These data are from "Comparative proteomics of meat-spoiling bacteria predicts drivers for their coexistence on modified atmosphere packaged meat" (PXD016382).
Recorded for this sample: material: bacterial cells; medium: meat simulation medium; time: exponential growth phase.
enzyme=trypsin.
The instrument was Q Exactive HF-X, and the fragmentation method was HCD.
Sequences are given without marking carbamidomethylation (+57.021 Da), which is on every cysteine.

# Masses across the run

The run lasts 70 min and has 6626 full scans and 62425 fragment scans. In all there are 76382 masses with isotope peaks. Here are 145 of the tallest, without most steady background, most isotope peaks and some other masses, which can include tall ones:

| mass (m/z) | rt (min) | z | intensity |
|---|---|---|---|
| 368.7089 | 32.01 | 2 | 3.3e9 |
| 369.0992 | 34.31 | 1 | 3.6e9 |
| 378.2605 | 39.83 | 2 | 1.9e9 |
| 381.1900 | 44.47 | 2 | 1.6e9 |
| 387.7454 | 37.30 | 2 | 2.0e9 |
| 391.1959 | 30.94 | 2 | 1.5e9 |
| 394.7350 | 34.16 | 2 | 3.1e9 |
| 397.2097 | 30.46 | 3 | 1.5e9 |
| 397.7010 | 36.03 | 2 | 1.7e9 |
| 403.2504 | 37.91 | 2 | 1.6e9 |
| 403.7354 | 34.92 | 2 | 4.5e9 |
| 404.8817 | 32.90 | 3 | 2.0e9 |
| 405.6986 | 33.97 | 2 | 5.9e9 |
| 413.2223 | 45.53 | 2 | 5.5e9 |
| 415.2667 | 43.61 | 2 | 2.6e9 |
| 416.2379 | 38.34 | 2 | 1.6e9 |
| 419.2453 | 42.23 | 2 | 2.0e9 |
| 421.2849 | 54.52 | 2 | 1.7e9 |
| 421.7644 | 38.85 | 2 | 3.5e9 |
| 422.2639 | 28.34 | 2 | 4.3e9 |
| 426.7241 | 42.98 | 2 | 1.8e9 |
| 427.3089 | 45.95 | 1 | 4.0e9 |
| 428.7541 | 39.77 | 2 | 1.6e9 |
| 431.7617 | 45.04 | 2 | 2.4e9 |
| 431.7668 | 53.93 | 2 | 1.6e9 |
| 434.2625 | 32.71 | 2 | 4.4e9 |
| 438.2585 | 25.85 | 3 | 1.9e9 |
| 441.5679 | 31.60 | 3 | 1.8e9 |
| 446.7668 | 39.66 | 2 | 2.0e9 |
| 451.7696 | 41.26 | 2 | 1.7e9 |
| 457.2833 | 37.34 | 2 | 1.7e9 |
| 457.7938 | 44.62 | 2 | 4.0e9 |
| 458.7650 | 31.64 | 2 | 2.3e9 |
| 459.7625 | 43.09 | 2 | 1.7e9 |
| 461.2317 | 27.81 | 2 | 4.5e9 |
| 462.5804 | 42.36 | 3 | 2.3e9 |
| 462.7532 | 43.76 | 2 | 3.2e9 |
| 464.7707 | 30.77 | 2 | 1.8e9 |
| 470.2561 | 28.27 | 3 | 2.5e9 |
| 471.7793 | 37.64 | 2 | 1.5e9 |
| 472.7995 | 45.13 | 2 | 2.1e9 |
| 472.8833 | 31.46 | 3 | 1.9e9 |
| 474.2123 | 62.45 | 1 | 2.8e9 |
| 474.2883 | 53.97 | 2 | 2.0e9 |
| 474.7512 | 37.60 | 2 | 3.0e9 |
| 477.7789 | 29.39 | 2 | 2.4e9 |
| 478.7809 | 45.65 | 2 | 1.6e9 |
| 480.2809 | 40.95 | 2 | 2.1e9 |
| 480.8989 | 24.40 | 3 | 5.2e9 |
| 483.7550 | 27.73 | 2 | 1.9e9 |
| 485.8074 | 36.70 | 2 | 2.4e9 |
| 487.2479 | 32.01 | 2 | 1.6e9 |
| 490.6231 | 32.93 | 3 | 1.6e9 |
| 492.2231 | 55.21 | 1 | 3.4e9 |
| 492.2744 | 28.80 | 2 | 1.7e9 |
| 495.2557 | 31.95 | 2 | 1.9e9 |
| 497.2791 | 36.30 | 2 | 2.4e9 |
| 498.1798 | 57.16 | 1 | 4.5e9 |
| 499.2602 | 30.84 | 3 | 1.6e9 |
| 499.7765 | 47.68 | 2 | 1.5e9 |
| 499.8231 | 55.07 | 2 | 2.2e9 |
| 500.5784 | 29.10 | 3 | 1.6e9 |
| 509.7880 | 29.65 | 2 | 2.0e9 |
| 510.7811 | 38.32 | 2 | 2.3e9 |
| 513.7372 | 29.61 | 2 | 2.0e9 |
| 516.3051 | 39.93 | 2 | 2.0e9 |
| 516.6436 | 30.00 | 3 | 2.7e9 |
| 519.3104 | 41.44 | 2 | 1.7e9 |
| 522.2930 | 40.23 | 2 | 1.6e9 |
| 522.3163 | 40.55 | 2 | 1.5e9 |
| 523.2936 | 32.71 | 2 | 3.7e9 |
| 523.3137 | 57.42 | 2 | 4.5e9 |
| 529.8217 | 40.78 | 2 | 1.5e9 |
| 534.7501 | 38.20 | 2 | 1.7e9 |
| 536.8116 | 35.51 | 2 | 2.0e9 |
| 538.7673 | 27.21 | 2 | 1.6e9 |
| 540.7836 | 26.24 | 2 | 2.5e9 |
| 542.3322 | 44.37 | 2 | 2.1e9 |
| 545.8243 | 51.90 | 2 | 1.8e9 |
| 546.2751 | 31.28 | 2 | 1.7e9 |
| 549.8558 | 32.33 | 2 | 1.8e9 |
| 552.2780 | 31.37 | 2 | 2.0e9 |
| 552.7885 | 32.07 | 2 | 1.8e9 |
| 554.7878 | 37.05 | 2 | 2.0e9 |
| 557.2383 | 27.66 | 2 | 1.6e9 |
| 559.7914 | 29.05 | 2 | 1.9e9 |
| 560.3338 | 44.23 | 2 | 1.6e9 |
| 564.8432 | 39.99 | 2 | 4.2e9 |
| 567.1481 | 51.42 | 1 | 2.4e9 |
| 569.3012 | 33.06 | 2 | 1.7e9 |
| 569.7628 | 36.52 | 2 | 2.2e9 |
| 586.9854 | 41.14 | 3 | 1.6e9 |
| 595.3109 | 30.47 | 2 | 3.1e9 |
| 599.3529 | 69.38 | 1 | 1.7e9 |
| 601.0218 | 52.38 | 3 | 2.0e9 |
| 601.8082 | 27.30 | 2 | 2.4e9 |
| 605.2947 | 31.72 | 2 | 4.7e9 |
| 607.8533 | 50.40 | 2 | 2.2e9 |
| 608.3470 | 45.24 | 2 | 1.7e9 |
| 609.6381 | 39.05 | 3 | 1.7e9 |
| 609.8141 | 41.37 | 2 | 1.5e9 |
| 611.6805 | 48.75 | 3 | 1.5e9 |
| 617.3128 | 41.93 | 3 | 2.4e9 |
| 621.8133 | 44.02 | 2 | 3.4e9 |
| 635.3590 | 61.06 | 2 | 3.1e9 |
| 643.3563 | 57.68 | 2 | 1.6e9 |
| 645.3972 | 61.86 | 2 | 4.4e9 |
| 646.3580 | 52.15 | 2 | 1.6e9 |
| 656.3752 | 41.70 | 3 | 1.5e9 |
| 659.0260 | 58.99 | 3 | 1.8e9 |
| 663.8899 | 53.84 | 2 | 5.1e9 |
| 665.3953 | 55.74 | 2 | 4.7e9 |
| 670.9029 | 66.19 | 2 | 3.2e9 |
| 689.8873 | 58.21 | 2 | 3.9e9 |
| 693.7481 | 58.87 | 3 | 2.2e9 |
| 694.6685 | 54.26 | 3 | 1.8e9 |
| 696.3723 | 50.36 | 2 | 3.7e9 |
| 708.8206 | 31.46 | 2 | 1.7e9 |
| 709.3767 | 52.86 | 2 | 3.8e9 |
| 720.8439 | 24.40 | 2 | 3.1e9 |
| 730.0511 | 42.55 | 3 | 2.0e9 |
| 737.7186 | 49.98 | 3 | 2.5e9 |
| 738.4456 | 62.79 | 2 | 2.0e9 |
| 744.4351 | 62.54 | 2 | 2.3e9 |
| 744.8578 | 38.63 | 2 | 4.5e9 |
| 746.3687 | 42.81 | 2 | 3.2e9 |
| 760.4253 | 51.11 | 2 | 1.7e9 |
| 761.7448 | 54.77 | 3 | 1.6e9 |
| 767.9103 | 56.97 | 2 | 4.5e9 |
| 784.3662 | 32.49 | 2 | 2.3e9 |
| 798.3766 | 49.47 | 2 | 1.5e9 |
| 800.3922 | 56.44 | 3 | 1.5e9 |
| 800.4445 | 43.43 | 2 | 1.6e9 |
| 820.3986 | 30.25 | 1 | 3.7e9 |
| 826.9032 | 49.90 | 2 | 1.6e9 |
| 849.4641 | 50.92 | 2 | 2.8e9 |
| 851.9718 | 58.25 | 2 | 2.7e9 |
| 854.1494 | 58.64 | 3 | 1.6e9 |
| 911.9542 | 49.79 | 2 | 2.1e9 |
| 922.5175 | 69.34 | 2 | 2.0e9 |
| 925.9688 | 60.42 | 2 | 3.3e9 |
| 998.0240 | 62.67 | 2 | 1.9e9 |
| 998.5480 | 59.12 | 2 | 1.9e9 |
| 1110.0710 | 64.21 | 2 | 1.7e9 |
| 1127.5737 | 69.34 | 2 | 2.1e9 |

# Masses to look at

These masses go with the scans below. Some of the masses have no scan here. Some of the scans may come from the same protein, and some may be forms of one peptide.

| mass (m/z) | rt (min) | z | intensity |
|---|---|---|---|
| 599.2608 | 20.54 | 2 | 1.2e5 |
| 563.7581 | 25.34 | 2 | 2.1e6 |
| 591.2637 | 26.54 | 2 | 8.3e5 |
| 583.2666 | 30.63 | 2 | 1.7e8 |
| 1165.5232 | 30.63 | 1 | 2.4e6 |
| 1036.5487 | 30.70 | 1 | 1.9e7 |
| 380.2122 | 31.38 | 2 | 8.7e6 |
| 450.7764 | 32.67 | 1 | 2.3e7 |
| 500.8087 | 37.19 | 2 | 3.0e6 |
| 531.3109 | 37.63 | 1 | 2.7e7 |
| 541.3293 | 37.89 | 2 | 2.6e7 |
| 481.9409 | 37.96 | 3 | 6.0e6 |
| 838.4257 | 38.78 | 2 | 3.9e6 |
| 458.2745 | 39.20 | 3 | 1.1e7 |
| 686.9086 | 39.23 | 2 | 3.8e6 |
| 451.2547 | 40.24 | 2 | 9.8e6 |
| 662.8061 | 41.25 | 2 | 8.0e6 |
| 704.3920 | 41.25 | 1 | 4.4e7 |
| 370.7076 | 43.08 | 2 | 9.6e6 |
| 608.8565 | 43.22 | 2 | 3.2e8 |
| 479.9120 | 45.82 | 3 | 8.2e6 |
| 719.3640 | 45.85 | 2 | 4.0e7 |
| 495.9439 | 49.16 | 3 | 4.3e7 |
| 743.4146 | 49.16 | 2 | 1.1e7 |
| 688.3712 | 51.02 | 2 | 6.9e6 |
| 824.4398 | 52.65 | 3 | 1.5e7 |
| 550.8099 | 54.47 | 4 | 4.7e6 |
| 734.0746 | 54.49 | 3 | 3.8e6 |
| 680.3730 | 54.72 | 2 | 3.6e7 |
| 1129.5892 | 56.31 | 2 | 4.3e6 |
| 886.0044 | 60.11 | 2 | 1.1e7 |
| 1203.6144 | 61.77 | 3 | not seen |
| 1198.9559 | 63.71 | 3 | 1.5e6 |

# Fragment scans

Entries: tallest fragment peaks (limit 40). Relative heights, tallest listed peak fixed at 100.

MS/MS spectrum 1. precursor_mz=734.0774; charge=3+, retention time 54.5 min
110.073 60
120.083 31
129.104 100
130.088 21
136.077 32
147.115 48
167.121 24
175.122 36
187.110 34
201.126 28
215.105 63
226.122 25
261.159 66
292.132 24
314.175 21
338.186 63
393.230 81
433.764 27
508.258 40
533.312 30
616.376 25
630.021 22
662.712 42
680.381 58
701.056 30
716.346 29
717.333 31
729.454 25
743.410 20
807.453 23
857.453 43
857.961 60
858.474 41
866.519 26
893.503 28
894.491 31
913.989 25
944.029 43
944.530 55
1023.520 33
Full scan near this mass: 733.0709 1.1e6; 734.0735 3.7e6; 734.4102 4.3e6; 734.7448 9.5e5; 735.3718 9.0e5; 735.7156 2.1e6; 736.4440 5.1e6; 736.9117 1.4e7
Assignment: VDVTATKFEELTHLEIINK
ID confidence: very strong
Source protein: Uridylate kinase (pyrH, A0AAW9JWX0)
Peak annotations: 129.104 = y(1)-H2O | 261.159 = y(2) | 215.105 = b(2) | 110.073 = immonium H | 857.961 = b(15)++ M+1 | 944.530 = y(16)++ M+1 | 147.115 = y(1) | 944.029 = y(16)++ | 857.453 = b(15)++ | 662.712 = y(17)+++ | 187.110 = a(2) | 120.083 = immonium F | 701.056 = y(18)+++ | 201.126 = VT internal | 893.503 = y(15)++ | 433.764 = y(7)++ | 866.519 = y(7) | 913.989 = b(16)++ | 616.376 = y(5) | 729.454 = y(6) | 807.453 = y(13)++ | 314.175 = b(3) | 130.088 = y(1)-NH3 | 743.410 = y(12)++

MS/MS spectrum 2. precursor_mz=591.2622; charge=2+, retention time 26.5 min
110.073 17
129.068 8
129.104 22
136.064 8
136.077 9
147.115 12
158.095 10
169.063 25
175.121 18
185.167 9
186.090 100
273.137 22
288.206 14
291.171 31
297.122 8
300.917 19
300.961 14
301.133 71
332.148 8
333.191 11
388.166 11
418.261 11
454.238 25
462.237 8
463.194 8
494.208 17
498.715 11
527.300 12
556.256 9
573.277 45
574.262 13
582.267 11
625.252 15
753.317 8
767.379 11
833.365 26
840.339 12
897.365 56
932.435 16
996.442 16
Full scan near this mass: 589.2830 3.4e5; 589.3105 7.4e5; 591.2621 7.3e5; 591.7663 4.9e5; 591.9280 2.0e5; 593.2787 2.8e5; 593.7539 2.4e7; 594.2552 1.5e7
Assignment: GQVGSQMGM[Oxidation]DR
ID confidence: strong
Source protein: Uridylate kinase (pyrH, A0AAW9JWX0)
Peak annotations: 186.090 = b(2) | 897.365 = y(8) | 833.365 = y(8)-CH4SO | 169.063 = b(2)-NH3 | 175.121 = y(1) | 494.208 = y(4) | 932.435 = y(9)-CH4SO | 996.442 = y(9) | 625.252 = y(5) | 840.339 = y(7) | 582.267 = precursor-H2O++ | 498.715 = y(9)++ | 158.095 = a(2) | 753.317 = y(6)

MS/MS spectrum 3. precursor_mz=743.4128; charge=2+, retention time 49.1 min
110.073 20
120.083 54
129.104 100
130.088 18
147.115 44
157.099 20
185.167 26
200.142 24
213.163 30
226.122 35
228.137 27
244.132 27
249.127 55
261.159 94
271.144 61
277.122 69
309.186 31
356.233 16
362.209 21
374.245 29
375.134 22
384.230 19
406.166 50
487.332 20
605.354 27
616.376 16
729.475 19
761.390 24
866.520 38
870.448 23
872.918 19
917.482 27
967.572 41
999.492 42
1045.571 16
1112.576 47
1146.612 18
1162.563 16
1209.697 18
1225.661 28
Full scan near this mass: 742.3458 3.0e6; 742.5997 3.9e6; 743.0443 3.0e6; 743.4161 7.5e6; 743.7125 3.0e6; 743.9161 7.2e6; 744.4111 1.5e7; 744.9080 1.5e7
Compared with scan 1, this peptide measures about 714.40 Da lighter. Shared peaks include scan 1's y(1), y(2), y(5) and y(7).
Assignment: FEELTHLEIINK
ID confidence: very strong
Source protein: Uridylate kinase (pyrH, A0AAW9JWX0)
Peak annotations: 129.104 = y(1)-H2O | 261.159 = y(2) | 277.122 = b(2) | 249.127 = a(2) | 120.083 = immonium F | 406.166 = b(3) | 1112.576 = b(9) | 147.115 = y(1) | 999.492 = b(8) | 967.572 = y(8) | 866.520 = y(7) | 374.245 = y(3) | 1225.661 = b(10) | 228.137 = IN internal | 605.354 = y(10)++ | 244.132 = y(2)-NH3 | 200.142 = IN-CO internal | 870.448 = b(7) | 487.332 = y(4) | 110.073 = immonium H | 130.088 = y(1)-NH3 | 1209.697 = y(10) | 356.233 = y(3)-H2O | 616.376 = y(5)

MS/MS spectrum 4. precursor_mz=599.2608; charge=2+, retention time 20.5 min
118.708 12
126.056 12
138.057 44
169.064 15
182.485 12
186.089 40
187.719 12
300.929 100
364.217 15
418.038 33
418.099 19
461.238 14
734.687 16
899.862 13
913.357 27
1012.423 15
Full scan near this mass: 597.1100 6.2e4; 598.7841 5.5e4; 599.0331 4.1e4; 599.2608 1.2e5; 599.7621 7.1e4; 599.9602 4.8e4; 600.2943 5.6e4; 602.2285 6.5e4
Against scan 2, this peptide measures about 16.00 Da heavier. Shared peaks include scan 2's b(2). Shifted by that mass: that scan's y(8) to 913.357, y(9) to 1012.423.
Assignment: GQVGSQM[Oxidation]GM[Oxidation]DR
ID confidence: weak
Source protein: Uridylate kinase (pyrH, A0AAW9JWX0), if the peptide is right
Peak annotations: 186.089 = b(2) | 913.357 = y(8) | 1012.423 = y(9) | 169.064 = b(2)-NH3

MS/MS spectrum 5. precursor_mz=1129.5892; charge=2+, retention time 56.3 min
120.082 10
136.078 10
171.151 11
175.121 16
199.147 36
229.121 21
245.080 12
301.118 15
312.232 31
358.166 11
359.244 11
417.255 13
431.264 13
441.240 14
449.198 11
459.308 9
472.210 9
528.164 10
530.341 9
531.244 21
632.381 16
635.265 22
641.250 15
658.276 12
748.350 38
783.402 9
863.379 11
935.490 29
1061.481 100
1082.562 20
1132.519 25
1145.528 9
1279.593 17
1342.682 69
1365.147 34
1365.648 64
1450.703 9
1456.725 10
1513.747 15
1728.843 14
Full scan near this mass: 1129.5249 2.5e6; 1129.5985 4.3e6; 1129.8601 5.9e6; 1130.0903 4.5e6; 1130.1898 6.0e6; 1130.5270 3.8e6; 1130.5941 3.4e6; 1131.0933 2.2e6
Assignment: VVIFAGGTGNPYFSTDTTAALR
ID confidence: very strong
Source protein: Uridylate kinase (pyrH, A0AAW9JWX0)
Peak annotations: 1342.682 = y(12) | 199.147 = b(2) | 312.232 = b(3) | 935.490 = y(9) | 1082.562 = y(10) | 175.121 = y(1) | 632.381 = y(6) | 1513.747 = y(14) | 1728.843 = y(17) | 171.151 = a(2) | 359.244 = y(3) | 120.082 = immonium F | 136.078 = immonium Y | 1456.725 = y(13) | 530.341 = b(5)

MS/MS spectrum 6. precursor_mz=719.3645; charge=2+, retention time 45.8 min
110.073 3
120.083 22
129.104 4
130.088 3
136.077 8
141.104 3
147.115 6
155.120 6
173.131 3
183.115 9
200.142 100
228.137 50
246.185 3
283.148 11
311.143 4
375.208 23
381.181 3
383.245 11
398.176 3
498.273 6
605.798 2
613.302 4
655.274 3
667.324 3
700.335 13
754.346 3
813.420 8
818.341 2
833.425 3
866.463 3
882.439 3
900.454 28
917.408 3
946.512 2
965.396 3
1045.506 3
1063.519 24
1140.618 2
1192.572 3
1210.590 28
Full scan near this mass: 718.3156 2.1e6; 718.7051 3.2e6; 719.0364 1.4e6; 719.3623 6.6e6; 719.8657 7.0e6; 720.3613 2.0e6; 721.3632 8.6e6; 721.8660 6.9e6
Assignment: NIFYSLSDDHVK
ID confidence: very strong
Source protein: Metalloregulator ArsR/SmtB family transcription factor (RAK27_07740, A0AAW9K5N7)
Peak annotations: 200.142 = a(2) | 228.137 = b(2) | 1210.590 = y(10) | 900.454 = y(8) | 1063.519 = y(9) | 375.208 = b(3) | 120.083 = immonium F | 700.335 = y(6) | 283.148 = FY-CO internal | 383.245 = y(3) | 813.420 = y(7) | 136.077 = immonium Y | 147.115 = y(1) | 498.273 = y(4) | 311.143 = FY internal | 129.104 = y(1)-H2O | 613.302 = y(5) | 130.088 = y(1)-NH3 | 1192.572 = y(10)-H2O | 110.073 = immonium H | 1045.506 = y(9)-H2O | 246.185 = y(2) | 882.439 = y(8)-H2O | 398.176 = FYS internal | 605.798 = y(10)++

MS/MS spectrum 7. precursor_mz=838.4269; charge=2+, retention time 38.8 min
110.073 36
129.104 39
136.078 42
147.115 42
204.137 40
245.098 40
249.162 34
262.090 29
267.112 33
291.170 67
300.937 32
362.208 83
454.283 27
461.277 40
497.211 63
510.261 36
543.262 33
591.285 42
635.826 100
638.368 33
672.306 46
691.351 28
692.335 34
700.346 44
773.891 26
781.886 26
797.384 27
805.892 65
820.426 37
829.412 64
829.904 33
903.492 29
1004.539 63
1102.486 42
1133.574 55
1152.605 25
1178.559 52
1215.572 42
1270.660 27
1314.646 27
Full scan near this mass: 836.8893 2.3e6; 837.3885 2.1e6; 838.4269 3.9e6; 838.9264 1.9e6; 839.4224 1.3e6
Assignment: LYEHETAEEIVASGK
ID confidence: very strong
Source protein: ABC transporter ATP-binding protein (RAK27_10870, A0AAW9K096)
Peak annotations: 635.826 = y(12)++ | 362.208 = y(4) | 291.170 = y(3) | 829.412 = precursor-H2O++ | 1004.539 = y(10) | 1133.574 = y(11) | 672.306 = b(5) | 700.346 = y(13)++ | 136.078 = immonium Y | 1215.572 = b(10) | 1102.486 = b(9) | 147.115 = y(1) | 204.137 = y(2) | 461.277 = y(5) | 129.104 = y(1)-H2O | 110.073 = immonium H | 249.162 = a(2) | 829.904 = precursor-NH3++ | 543.262 = b(4) | 267.112 = EH internal | 903.492 = y(9) | 691.351 = y(13)-H2O++ | 1270.660 = y(12) | 1314.646 = b(11) | 781.886 = y(14)++

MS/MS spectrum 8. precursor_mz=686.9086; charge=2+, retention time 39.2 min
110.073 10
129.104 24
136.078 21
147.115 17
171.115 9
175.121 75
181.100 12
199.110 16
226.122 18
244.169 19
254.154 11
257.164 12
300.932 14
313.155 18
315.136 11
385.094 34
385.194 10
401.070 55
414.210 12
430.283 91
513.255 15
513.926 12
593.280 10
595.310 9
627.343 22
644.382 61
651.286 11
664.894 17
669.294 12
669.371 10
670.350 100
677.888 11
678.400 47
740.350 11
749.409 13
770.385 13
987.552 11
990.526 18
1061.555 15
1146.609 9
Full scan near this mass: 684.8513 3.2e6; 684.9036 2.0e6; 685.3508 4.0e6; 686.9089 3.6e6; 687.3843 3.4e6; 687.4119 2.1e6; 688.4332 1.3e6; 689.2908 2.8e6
Assignment: no confident match

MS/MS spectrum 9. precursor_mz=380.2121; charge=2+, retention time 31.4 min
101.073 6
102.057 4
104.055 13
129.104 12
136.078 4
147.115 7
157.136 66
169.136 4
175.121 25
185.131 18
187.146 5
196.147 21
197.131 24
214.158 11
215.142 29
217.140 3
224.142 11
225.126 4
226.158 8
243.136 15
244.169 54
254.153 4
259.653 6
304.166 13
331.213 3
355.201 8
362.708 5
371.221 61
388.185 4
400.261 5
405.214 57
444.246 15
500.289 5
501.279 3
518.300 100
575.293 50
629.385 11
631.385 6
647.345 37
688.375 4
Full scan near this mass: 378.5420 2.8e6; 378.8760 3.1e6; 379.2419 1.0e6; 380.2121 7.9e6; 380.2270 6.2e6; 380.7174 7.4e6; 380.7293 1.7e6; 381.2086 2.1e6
Assignment: ALMAEPK
ID confidence: very strong
Source protein: ABC transporter ATP-binding protein (RAK27_10870, A0AAW9K096)
Peak annotations: 157.136 = a(2) | 244.169 = y(2) | 575.293 = y(5) | 185.131 = b(2) | 104.055 = immonium M | 129.104 = y(1)-H2O | 355.201 = y(3)-H2O | 226.158 = y(2)-H2O | 147.115 = y(1) | 688.375 = y(6) | 102.057 = immonium E

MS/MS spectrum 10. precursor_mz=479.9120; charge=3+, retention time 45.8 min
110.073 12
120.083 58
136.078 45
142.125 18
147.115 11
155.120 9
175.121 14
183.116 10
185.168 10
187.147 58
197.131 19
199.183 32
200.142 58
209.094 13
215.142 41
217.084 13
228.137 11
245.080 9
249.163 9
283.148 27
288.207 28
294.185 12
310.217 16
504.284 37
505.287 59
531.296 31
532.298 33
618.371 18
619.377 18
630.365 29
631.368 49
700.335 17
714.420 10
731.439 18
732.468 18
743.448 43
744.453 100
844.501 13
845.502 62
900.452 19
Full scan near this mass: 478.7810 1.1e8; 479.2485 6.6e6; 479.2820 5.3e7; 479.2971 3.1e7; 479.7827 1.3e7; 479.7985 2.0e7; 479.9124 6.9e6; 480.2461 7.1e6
Same neutral mass as scan 6, at another charge and at about the same time. Shared peaks include scan 6's b(2), y(1), y(6) and y(8).
Assignment: NIFYSLSDDHVK
ID confidence: strong
Source protein: Metalloregulator ArsR/SmtB family transcription factor (RAK27_07740, A0AAW9K5N7)
Peak annotations: 200.142 = a(2) | 120.083 = immonium F | 136.078 = immonium Y | 900.452 = y(8) | 700.335 = y(6) | 110.073 = immonium H | 228.137 = b(2) | 147.115 = y(1)

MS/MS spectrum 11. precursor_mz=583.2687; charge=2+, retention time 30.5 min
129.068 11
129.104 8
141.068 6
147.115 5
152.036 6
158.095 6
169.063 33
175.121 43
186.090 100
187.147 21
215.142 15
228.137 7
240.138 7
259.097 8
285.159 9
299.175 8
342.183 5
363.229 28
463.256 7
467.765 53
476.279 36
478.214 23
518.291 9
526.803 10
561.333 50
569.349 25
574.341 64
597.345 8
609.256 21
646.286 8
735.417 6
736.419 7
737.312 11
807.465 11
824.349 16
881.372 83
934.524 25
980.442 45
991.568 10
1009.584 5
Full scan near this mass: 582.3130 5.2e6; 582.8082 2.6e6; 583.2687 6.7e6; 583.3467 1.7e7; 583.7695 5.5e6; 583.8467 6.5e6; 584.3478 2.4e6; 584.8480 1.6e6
Against scan 2, this peptide measures about 15.99 Da lighter. Shared peaks include scan 2's b(2) and y(1). Shifted by that mass: scan 2's y(4) to 478.214, y(5) to 609.256, y(6) to 737.312, y(7) to 824.349, y(8) to 881.372.
Assignment: GQVGSQMGMDR
ID confidence: very strong
Source protein: Uridylate kinase (pyrH, A0AAW9JWX0)
Peak annotations: 186.090 = b(2) | 881.372 = y(8) | 980.442 = y(9) | 175.121 = y(1) | 169.063 = b(2)-NH3 | 478.214 = y(4) | 609.256 = y(5) | 824.349 = y(7) | 737.312 = y(6) | 285.159 = b(3) | 228.137 = QV internal | 158.095 = a(2) | 342.183 = b(4)

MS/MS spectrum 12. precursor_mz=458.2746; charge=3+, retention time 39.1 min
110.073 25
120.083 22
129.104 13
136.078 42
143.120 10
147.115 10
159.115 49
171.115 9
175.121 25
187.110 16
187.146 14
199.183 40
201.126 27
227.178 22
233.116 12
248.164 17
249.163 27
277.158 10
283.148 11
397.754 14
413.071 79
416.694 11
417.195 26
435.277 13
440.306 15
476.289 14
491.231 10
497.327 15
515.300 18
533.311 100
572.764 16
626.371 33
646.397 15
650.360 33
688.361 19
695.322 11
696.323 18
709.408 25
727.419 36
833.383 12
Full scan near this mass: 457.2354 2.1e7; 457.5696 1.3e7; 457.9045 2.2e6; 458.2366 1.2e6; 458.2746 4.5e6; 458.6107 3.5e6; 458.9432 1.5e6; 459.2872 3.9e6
Assignment: RVALGETIGTTVR
ID confidence: very strong
Source protein: Uridylate kinase (pyrH, A0AAW9JWX0)
Peak annotations: 533.311 = y(5) | 727.419 = b(7) | 626.371 = b(6) | 249.163 = b(5)++ | 709.408 = b(7)-H2O | 175.121 = y(1) | 120.083 = b(2)-NH3++ | 515.300 = y(5)-H2O | 497.327 = b(5) | 440.306 = b(4) | 646.397 = y(6) | 476.289 = y(4)

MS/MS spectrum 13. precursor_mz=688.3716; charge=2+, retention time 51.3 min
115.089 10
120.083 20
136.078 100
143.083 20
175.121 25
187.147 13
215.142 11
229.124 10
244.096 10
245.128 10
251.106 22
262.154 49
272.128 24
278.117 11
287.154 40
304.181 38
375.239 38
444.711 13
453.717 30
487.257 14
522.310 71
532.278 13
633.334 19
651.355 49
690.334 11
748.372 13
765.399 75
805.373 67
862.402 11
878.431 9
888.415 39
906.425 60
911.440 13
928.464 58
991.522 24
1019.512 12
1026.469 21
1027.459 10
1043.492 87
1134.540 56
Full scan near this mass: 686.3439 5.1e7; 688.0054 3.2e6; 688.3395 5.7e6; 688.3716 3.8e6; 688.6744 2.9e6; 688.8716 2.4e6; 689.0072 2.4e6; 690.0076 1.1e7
Assignment: AAEIDADVILM[Oxidation]AK
ID confidence: strong
Source protein: Uridylate kinase (pyrH, A0AAW9JWX0)
Peak annotations: 991.522 = y(9) | 272.128 = b(3) | 143.083 = b(2) | 487.257 = y(9)-H2O++ | 115.089 = a(2)

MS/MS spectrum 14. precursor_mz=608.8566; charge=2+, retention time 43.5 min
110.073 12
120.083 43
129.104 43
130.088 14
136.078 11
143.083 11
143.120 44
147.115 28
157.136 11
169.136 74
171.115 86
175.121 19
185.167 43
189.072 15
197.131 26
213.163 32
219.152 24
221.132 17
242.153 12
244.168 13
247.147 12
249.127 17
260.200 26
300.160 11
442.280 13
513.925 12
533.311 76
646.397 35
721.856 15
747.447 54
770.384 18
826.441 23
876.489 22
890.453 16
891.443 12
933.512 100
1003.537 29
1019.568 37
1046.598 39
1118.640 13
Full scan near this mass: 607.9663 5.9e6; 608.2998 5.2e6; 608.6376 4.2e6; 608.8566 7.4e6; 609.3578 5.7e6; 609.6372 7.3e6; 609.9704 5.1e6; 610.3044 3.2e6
Relative to scan 12, this peptide measures about 156.10 Da lighter. The peaks in common include that scan's y(1), y(5) and y(6).
Assignment: VALGETIGTTVR
ID confidence: very strong
Source protein: Uridylate kinase (pyrH, A0AAW9JWX0)
Peak annotations: 933.512 = y(9) | 171.115 = b(2) | 533.311 = y(5) | 747.447 = y(7) | 143.120 = a(2) | 1046.598 = y(10) | 646.397 = y(6) | 876.489 = y(8) | 175.121 = y(1) | 242.153 = ALG internal | 300.160 = LGE internal

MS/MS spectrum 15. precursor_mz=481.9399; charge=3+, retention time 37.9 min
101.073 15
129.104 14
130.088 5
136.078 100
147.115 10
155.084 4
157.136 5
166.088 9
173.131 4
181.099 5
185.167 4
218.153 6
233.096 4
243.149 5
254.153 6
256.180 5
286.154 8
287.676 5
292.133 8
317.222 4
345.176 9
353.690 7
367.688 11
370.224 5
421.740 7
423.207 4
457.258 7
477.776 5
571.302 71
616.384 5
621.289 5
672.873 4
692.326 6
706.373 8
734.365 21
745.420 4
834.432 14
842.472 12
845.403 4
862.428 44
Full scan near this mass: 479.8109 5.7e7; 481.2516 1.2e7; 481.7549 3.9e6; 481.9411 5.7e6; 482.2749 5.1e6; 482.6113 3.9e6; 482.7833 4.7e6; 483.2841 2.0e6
Assignment: VM[Oxidation]NKLPEADIVAK
ID confidence: strong
Source protein: Metalloregulator ArsR/SmtB family transcription factor (RAK27_07740, A0AAW9K5N7)
Peak annotations: 129.104 = y(1)-H2O | 842.472 = y(8) | 147.115 = y(1) | 421.740 = y(8)++ | 218.153 = y(2) | 130.088 = y(1)-NH3 | 745.420 = y(7) | 672.873 = y(12)++ | 317.222 = y(3)

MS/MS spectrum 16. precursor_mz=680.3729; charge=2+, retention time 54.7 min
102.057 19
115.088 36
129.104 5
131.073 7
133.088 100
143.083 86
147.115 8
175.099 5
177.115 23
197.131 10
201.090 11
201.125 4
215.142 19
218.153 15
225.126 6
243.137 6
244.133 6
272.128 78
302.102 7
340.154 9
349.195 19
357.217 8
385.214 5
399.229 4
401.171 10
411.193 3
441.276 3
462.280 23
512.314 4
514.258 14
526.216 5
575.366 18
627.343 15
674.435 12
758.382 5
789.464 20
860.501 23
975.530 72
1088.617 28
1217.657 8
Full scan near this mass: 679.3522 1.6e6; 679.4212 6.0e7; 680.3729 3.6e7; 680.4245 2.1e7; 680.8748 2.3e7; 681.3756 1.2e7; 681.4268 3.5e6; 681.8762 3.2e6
Relative to scan 13, this peptide measures about 16.00 Da lighter. Shared peaks include that scan's b(2) and b(3). Moved by the same mass: that scan's y(9) to 975.530.
Assignment: AAEIDADVILMAK
ID confidence: very strong
Source protein: Uridylate kinase (pyrH, A0AAW9JWX0)
Peak annotations: 143.083 = b(2) | 272.128 = b(3) | 975.530 = y(9) | 115.088 = a(2) | 1088.617 = y(10) | 860.501 = y(8) | 462.280 = y(4) | 789.464 = y(7) | 349.195 = y(3) | 215.142 = EI-CO internal | 102.057 = immonium E | 575.366 = y(5) | 218.153 = y(2) | 674.435 = y(6) | 201.090 = AE internal | 401.171 = DADV internal | 357.217 = a(4) | 1217.657 = y(11) | 147.115 = y(1) | 302.102 = DAD internal | 244.133 = a(3) | 225.126 = EI-H2O internal | 243.137 = EI internal | 385.214 = b(4) | 129.104 = y(1)-H2O | 201.125 = y(2)-NH3 | 399.229 = ADVI internal | 441.276 = DVIL internal

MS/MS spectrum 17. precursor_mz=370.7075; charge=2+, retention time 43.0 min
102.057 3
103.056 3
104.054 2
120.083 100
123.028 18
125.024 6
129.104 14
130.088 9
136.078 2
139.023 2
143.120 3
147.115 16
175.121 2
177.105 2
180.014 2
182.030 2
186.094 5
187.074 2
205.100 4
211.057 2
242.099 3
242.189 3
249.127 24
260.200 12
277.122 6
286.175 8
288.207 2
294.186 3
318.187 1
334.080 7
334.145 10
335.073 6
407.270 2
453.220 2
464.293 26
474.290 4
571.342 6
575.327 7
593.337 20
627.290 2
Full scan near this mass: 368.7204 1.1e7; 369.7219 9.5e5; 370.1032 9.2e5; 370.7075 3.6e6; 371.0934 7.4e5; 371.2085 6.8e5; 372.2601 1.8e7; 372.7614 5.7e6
Assignment: unidentified

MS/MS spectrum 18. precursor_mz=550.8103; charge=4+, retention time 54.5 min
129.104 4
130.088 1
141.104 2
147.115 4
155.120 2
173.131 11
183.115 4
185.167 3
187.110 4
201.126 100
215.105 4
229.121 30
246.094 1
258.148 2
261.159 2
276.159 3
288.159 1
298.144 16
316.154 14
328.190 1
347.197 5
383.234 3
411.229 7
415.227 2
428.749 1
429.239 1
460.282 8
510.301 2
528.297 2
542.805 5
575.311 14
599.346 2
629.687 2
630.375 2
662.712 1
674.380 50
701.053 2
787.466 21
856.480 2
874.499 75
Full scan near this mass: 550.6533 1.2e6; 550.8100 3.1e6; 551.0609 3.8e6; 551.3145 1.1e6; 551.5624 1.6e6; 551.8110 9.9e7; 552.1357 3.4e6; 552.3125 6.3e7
The same neutral mass as scan 1, at another charge and at about the same time. Recurring here: scan 1's b(2), y(1), y(2), y(17)+++ and y(18)+++.
Assignment: VDVTATKFEELTHLEIINK
ID confidence: strong
Source protein: Uridylate kinase (pyrH, A0AAW9JWX0)
Peak annotations: 129.104 = y(1)-H2O | 187.110 = a(2) | 147.115 = y(1) | 215.105 = b(2) | 629.687 = y(16)+++ | 701.053 = y(18)+++ | 261.159 = y(2) | 599.346 = y(5)-NH3 | 415.227 = b(4) | 130.088 = y(1)-NH3 | 662.712 = y(17)+++

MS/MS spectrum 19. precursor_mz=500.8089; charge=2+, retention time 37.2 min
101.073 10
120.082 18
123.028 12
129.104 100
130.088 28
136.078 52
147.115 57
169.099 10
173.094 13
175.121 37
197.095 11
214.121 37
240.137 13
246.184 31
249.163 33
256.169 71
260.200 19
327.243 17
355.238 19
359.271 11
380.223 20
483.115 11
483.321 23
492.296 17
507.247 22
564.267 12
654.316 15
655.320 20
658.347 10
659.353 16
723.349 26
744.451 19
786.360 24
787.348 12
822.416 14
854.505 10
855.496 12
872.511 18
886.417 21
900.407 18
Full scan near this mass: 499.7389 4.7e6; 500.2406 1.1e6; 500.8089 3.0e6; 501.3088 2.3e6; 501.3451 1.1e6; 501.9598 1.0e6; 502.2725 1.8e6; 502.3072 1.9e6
Assignment: KQGQWILK
ID confidence: very strong
Source protein: ABC transporter ATP-binding protein (RAK27_10870, A0AAW9K096)
Peak annotations: 129.104 = y(1)-H2O | 147.115 = y(1) | 130.088 = y(1)-NH3 | 744.451 = y(6) | 260.200 = y(2) | 872.511 = y(7) | 492.296 = precursor-NH3++ | 240.137 = b(2)-NH3 | 854.505 = b(7) | 101.073 = immonium Q

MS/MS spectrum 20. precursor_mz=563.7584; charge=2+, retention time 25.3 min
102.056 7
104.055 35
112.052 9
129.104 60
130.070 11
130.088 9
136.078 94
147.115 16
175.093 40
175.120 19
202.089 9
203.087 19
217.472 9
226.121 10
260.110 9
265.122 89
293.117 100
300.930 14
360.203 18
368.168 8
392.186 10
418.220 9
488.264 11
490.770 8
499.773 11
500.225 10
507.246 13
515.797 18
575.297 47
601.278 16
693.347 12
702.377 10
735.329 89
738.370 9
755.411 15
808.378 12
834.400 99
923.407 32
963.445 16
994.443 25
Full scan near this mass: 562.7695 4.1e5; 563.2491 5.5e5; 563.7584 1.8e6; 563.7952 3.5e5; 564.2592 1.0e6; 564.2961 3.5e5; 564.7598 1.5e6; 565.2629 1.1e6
Assignment: YEVCSQGQR
ID confidence: very strong
Source protein: ABC transporter ATP-binding protein (RAK27_10870, A0AAW9K096)
Peak annotations: 293.117 = b(2) | 834.400 = y(7) | 136.078 = immonium Y | 265.122 = a(2) | 735.329 = y(6) | 575.297 = y(5) | 175.120 = y(1) | 360.203 = y(3) | 963.445 = y(8) | 488.264 = y(4) | 392.186 = b(3) | 260.110 = VC internal | 368.168 = y(6)++ | 102.056 = immonium E

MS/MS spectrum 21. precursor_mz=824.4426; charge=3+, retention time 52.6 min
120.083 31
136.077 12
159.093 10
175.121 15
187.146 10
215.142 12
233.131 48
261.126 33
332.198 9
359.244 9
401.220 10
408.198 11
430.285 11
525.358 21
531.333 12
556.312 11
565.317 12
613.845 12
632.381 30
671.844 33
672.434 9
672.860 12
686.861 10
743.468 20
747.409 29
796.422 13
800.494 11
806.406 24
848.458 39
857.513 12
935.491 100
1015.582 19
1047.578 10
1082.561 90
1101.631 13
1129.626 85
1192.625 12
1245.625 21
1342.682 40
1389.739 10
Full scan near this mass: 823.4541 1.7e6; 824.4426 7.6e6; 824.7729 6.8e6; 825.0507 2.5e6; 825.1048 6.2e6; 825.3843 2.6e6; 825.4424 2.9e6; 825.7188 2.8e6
Relative to scan 5, this peptide measures about 213.14 Da heavier. The peaks in common include scan 5's y(1), y(3), y(6), y(9), y(10) and y(12). Moved by the same mass: scan 5's b(5) to 743.468 (b(7) here).
Assignment: GRVVIFAGGTGNPYFSTDTTAALR
ID confidence: very strong
Source protein: Uridylate kinase (pyrH, A0AAW9JWX0)
Peak annotations: 935.491 = y(9) | 1082.561 = y(10) | 1129.626 = b(12) | 233.131 = PY-CO internal | 1342.682 = y(12) | 848.458 = y(8) | 261.126 = PY internal | 671.844 = y(12)++ | 120.083 = immonium F | 632.381 = y(6) | 747.409 = y(7) | 1245.625 = y(11) | 525.358 = b(5) | 743.468 = b(7) | 1015.582 = b(11) | 175.121 = y(1) | 1101.631 = a(12) | 565.317 = b(12)++ | 857.513 = b(9) | 136.077 = immonium Y | 613.845 = b(13)++ | 531.333 = y(5) | 408.198 = PYF internal | 556.312 = b(12)-H2O++ | 430.285 = y(4) | 800.494 = b(8) | 1389.739 = b(14) | 686.861 = b(14)-NH3++ | 672.434 = b(6) | 332.198 = IFA internal | 359.244 = y(3)

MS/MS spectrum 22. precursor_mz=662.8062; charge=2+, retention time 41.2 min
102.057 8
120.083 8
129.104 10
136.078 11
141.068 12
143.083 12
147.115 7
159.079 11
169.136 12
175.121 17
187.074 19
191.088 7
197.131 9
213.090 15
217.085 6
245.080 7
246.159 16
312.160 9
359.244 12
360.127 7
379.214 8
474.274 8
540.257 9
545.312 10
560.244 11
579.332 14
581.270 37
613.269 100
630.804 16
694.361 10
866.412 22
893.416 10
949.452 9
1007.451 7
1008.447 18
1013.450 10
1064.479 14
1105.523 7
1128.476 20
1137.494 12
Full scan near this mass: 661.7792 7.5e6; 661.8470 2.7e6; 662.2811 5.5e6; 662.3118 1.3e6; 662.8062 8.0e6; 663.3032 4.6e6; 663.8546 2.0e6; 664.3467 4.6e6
Assignment: unassigned

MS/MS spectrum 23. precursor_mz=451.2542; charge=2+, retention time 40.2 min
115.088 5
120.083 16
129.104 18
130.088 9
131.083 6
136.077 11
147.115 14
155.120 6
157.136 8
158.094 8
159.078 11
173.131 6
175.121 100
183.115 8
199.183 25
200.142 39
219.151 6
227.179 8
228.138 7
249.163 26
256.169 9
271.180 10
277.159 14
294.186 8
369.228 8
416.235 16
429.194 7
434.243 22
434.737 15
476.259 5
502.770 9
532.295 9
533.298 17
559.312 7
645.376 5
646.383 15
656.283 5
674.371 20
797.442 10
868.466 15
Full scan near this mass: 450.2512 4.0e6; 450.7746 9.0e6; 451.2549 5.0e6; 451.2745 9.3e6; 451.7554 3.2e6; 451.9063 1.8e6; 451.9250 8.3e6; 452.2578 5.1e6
Assignment: NINWQVK
ID confidence: strong
Source protein: ABC transporter ATP-binding protein (RAK27_10870, A0AAW9K096)
Peak annotations: 200.142 = a(2) | 674.371 = y(5) | 147.115 = y(1) | 130.088 = y(1)-NH3 | 228.138 = b(2)

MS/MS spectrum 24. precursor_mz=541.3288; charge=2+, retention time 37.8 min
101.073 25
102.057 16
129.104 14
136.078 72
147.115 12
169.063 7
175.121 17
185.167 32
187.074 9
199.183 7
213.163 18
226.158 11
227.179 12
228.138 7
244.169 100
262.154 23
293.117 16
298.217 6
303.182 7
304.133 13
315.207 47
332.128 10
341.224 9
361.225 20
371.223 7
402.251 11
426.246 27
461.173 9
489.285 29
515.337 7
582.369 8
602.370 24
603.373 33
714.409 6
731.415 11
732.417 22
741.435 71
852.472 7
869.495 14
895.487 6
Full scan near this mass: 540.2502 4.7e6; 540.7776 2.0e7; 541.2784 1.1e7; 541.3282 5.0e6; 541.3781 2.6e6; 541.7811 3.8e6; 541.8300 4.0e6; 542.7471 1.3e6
Assignment: IVQPEIVQR
ID confidence: very strong
Source protein: Metalloregulator ArsR/SmtB family transcription factor (RAK27_07740, A0AAW9K5N7)
Peak annotations: 741.435 = y(6) | 185.167 = a(2) | 426.246 = y(7)-H2O++ | 101.073 = immonium Q | 213.163 = b(2) | 175.121 = y(1) | 102.057 = immonium E | 869.495 = y(7) | 402.251 = y(3) | 341.224 = b(3) | 303.182 = y(2) | 515.337 = y(4) | 371.223 = y(6)++ | 852.472 = y(7)-NH3

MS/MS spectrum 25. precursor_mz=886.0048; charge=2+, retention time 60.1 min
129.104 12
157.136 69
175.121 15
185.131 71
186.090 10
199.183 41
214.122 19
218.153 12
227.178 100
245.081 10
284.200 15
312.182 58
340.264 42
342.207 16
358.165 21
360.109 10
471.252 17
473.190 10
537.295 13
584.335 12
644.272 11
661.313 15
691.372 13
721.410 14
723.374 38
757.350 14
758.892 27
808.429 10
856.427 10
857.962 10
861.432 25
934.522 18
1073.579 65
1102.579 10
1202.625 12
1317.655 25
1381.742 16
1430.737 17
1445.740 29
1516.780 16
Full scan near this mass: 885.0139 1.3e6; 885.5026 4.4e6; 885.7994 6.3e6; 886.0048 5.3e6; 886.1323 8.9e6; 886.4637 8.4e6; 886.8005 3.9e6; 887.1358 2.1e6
Assignment: LLILDEPCTGLDLVAK isolated at M+1
ID confidence: strong
Source protein: ABC transporter ATP-binding protein (RAK27_10870, A0AAW9K096)
Peak annotations: 227.178 = b(2) | 1073.579 = y(10) | 340.264 = b(3) | 199.183 = a(2) | 1317.655 = y(12) | 358.165 = LDE internal | 1430.737 = y(13) | 471.252 = ILDE internal | 342.207 = ILD internal | 284.200 = LVA internal | 537.295 = y(10)++ | 218.153 = y(2) | 1202.625 = y(11) | 129.104 = y(1)-H2O

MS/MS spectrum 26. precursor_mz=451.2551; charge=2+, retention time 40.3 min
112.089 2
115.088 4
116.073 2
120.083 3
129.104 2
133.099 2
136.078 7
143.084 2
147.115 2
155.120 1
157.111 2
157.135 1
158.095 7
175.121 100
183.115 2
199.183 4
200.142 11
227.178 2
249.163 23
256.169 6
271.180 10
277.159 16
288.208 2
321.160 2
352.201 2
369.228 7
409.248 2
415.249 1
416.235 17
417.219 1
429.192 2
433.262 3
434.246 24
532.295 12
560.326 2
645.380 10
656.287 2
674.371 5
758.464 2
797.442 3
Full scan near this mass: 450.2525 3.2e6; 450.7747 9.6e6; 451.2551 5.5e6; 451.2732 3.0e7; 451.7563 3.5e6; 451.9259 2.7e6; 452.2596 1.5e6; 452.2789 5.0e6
Assignment: NINWQVK
ID confidence: strong
Source protein: ABC transporter ATP-binding protein (RAK27_10870, A0AAW9K096)
Peak annotations: 200.142 = a(2) | 674.371 = y(5) | 129.104 = y(1)-H2O | 147.115 = y(1) | 560.326 = y(4)

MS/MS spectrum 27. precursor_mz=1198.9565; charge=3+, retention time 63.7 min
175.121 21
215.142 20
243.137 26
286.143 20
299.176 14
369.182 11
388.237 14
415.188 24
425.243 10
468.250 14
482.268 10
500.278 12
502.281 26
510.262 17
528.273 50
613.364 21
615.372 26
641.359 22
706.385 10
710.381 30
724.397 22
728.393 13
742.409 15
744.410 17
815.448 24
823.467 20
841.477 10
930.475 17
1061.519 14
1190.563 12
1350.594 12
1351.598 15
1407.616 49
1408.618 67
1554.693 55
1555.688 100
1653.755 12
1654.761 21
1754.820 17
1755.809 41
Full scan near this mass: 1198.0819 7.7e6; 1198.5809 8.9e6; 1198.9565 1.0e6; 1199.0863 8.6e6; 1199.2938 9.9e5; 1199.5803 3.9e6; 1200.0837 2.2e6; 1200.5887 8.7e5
Assignment: unknown

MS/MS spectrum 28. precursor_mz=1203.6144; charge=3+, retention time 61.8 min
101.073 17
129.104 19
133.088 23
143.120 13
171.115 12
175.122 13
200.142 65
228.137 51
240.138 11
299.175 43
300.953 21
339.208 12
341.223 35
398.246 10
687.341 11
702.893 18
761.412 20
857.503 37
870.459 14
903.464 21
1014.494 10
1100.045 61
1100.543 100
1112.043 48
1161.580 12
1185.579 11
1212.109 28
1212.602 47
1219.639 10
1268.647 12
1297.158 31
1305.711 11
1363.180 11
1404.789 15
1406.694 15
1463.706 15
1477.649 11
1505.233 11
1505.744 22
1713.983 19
Assignment: GLQVMDTTASSLSM[Oxidation]DNDIPLVVFNLNETGNIKR
ID confidence: very weak
Runners-up: GLQVM[Oxidation]DTTASSLSMDNDIPLVVFNLNETGNIKR [very weak]
Source protein: Uridylate kinase (pyrH, A0AAW9JWX0), if the peptide is right
Peak annotations (first sequence): 200.142 = y(3)-NH3++ | 299.175 = b(3) | 857.503 = y(15)++ | 341.223 = LQV internal | 1713.983 = y(15) | 702.893 = y(12)++ | 101.073 = immonium Q | 1404.789 = y(12) | 143.120 = a(2) | 175.122 = y(1) | 171.115 = b(2) | 1305.711 = y(11) | 398.246 = b(4)

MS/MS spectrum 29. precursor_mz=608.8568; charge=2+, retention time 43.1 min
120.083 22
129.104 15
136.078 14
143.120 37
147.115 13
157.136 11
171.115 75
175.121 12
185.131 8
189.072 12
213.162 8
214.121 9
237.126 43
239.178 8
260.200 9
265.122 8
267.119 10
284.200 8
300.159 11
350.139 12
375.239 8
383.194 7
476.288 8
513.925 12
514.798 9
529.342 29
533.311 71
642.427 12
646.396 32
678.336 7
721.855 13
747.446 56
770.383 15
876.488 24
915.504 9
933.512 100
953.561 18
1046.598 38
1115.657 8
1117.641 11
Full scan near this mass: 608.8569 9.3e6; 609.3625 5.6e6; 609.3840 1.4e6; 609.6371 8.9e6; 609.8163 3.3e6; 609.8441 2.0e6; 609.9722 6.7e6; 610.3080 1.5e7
The same precursor as scan 14 and at about the same time. The peaks in common include scan 14's b(2), y(1), y(5), y(6), y(7), y(8), y(9) and y(10).
Assignment: VALGETIGTTVR
ID confidence: very strong
Source protein: Uridylate kinase (pyrH, A0AAW9JWX0)
Peak annotations: 933.512 = y(9) | 171.115 = b(2) | 533.311 = y(5) | 747.446 = y(7) | 1046.598 = y(10) | 143.120 = a(2) | 646.396 = y(6) | 876.488 = y(8) | 175.121 = y(1) | 1117.641 = y(11) | 157.136 = AL-CO internal | 300.159 = LGE internal | 514.798 = y(10)-H2O++ | 915.504 = y(9)-H2O | 476.288 = y(4) | 284.200 = b(3) | 185.131 = AL internal | 375.239 = y(3)

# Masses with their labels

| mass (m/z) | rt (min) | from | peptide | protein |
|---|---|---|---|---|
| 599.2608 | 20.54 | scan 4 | GQVGSQM[Oxidation]GM[Oxidation]DR (uncertain) | pyrH, if the peptide is right |
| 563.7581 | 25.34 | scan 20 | YEVCSQGQR | ABC transporter ATP-binding protein (A0AAW9K096) |
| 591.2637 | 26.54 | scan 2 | GQVGSQMGM[Oxidation]DR | pyrH |
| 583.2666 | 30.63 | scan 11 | GQVGSQMGMDR | pyrH |
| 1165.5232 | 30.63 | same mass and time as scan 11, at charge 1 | GQVGSQMGMDR | pyrH |
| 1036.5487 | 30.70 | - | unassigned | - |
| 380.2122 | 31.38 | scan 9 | ALMAEPK | ABC transporter ATP-binding protein (A0AAW9K096) |
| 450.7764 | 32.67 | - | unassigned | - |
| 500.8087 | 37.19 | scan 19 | KQGQWILK | ABC transporter ATP-binding protein (A0AAW9K096) |
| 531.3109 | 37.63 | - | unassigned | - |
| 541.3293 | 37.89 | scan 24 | IVQPEIVQR | Metalloregulator ArsR/SmtB family transcription factor (A0AAW9K5N7) |
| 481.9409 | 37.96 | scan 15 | VM[Oxidation]NKLPEADIVAK | Metalloregulator ArsR/SmtB family transcription factor (A0AAW9K5N7) |
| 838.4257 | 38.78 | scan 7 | LYEHETAEEIVASGK | ABC transporter ATP-binding protein (A0AAW9K096) |
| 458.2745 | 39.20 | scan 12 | RVALGETIGTTVR | pyrH |
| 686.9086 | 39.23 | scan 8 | unassigned | - |
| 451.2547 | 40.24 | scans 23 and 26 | NINWQVK | ABC transporter ATP-binding protein (A0AAW9K096) |
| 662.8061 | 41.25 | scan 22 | unassigned | - |
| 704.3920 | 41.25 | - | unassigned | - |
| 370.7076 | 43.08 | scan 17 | unassigned | - |
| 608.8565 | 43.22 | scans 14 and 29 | VALGETIGTTVR | pyrH |
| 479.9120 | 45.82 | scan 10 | NIFYSLSDDHVK | Metalloregulator ArsR/SmtB family transcription factor (A0AAW9K5N7) |
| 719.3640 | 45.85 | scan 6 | NIFYSLSDDHVK | Metalloregulator ArsR/SmtB family transcription factor (A0AAW9K5N7) |
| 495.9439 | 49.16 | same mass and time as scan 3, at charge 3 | FEELTHLEIINK | pyrH |
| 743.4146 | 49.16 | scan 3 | FEELTHLEIINK | pyrH |
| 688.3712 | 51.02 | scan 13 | AAEIDADVILM[Oxidation]AK | pyrH |
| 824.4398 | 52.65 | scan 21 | GRVVIFAGGTGNPYFSTDTTAALR | pyrH |
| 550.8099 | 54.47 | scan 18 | VDVTATKFEELTHLEIINK | pyrH |
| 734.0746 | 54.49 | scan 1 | VDVTATKFEELTHLEIINK | pyrH |
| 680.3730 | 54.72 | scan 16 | AAEIDADVILMAK | pyrH |
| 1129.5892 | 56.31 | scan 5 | VVIFAGGTGNPYFSTDTTAALR | pyrH |
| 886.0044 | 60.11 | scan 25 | LLILDEPCTGLDLVAK isolated at M+1 | ABC transporter ATP-binding protein (A0AAW9K096) |
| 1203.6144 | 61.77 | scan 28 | GLQVMDTTASSLSM[Oxidation]DNDIPLVVFNLNETGNIKR (only a guess) | pyrH, if the peptide is right |
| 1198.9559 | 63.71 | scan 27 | unassigned | - |

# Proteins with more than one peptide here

- Scans 1, 2, 3, 5, 11, 12, 13, 14, 16, 18, 21 and 29: 8 peptides of Uridylate kinase (pyrH, A0AAW9JWX0). These scans cover residues 60-70, 126-162, 175-193 and 226-238 of its 240 residues. Scans 4 and 28 may belong here too.
- Scans 6, 10, 15 and 24: 3 peptides of Metalloregulator ArsR/SmtB family transcription factor (RAK27_07740, A0AAW9K5N7). These scans cover residues 7-28 and 90-101 of its 113 residues.
- Scans 7, 9, 19, 20, 23, 25 and 26: 6 peptides of ABC transporter ATP-binding protein (RAK27_10870, A0AAW9K096). These scans cover residues 11-25, 88-102, 137-145 and 153-175 of its 260 residues.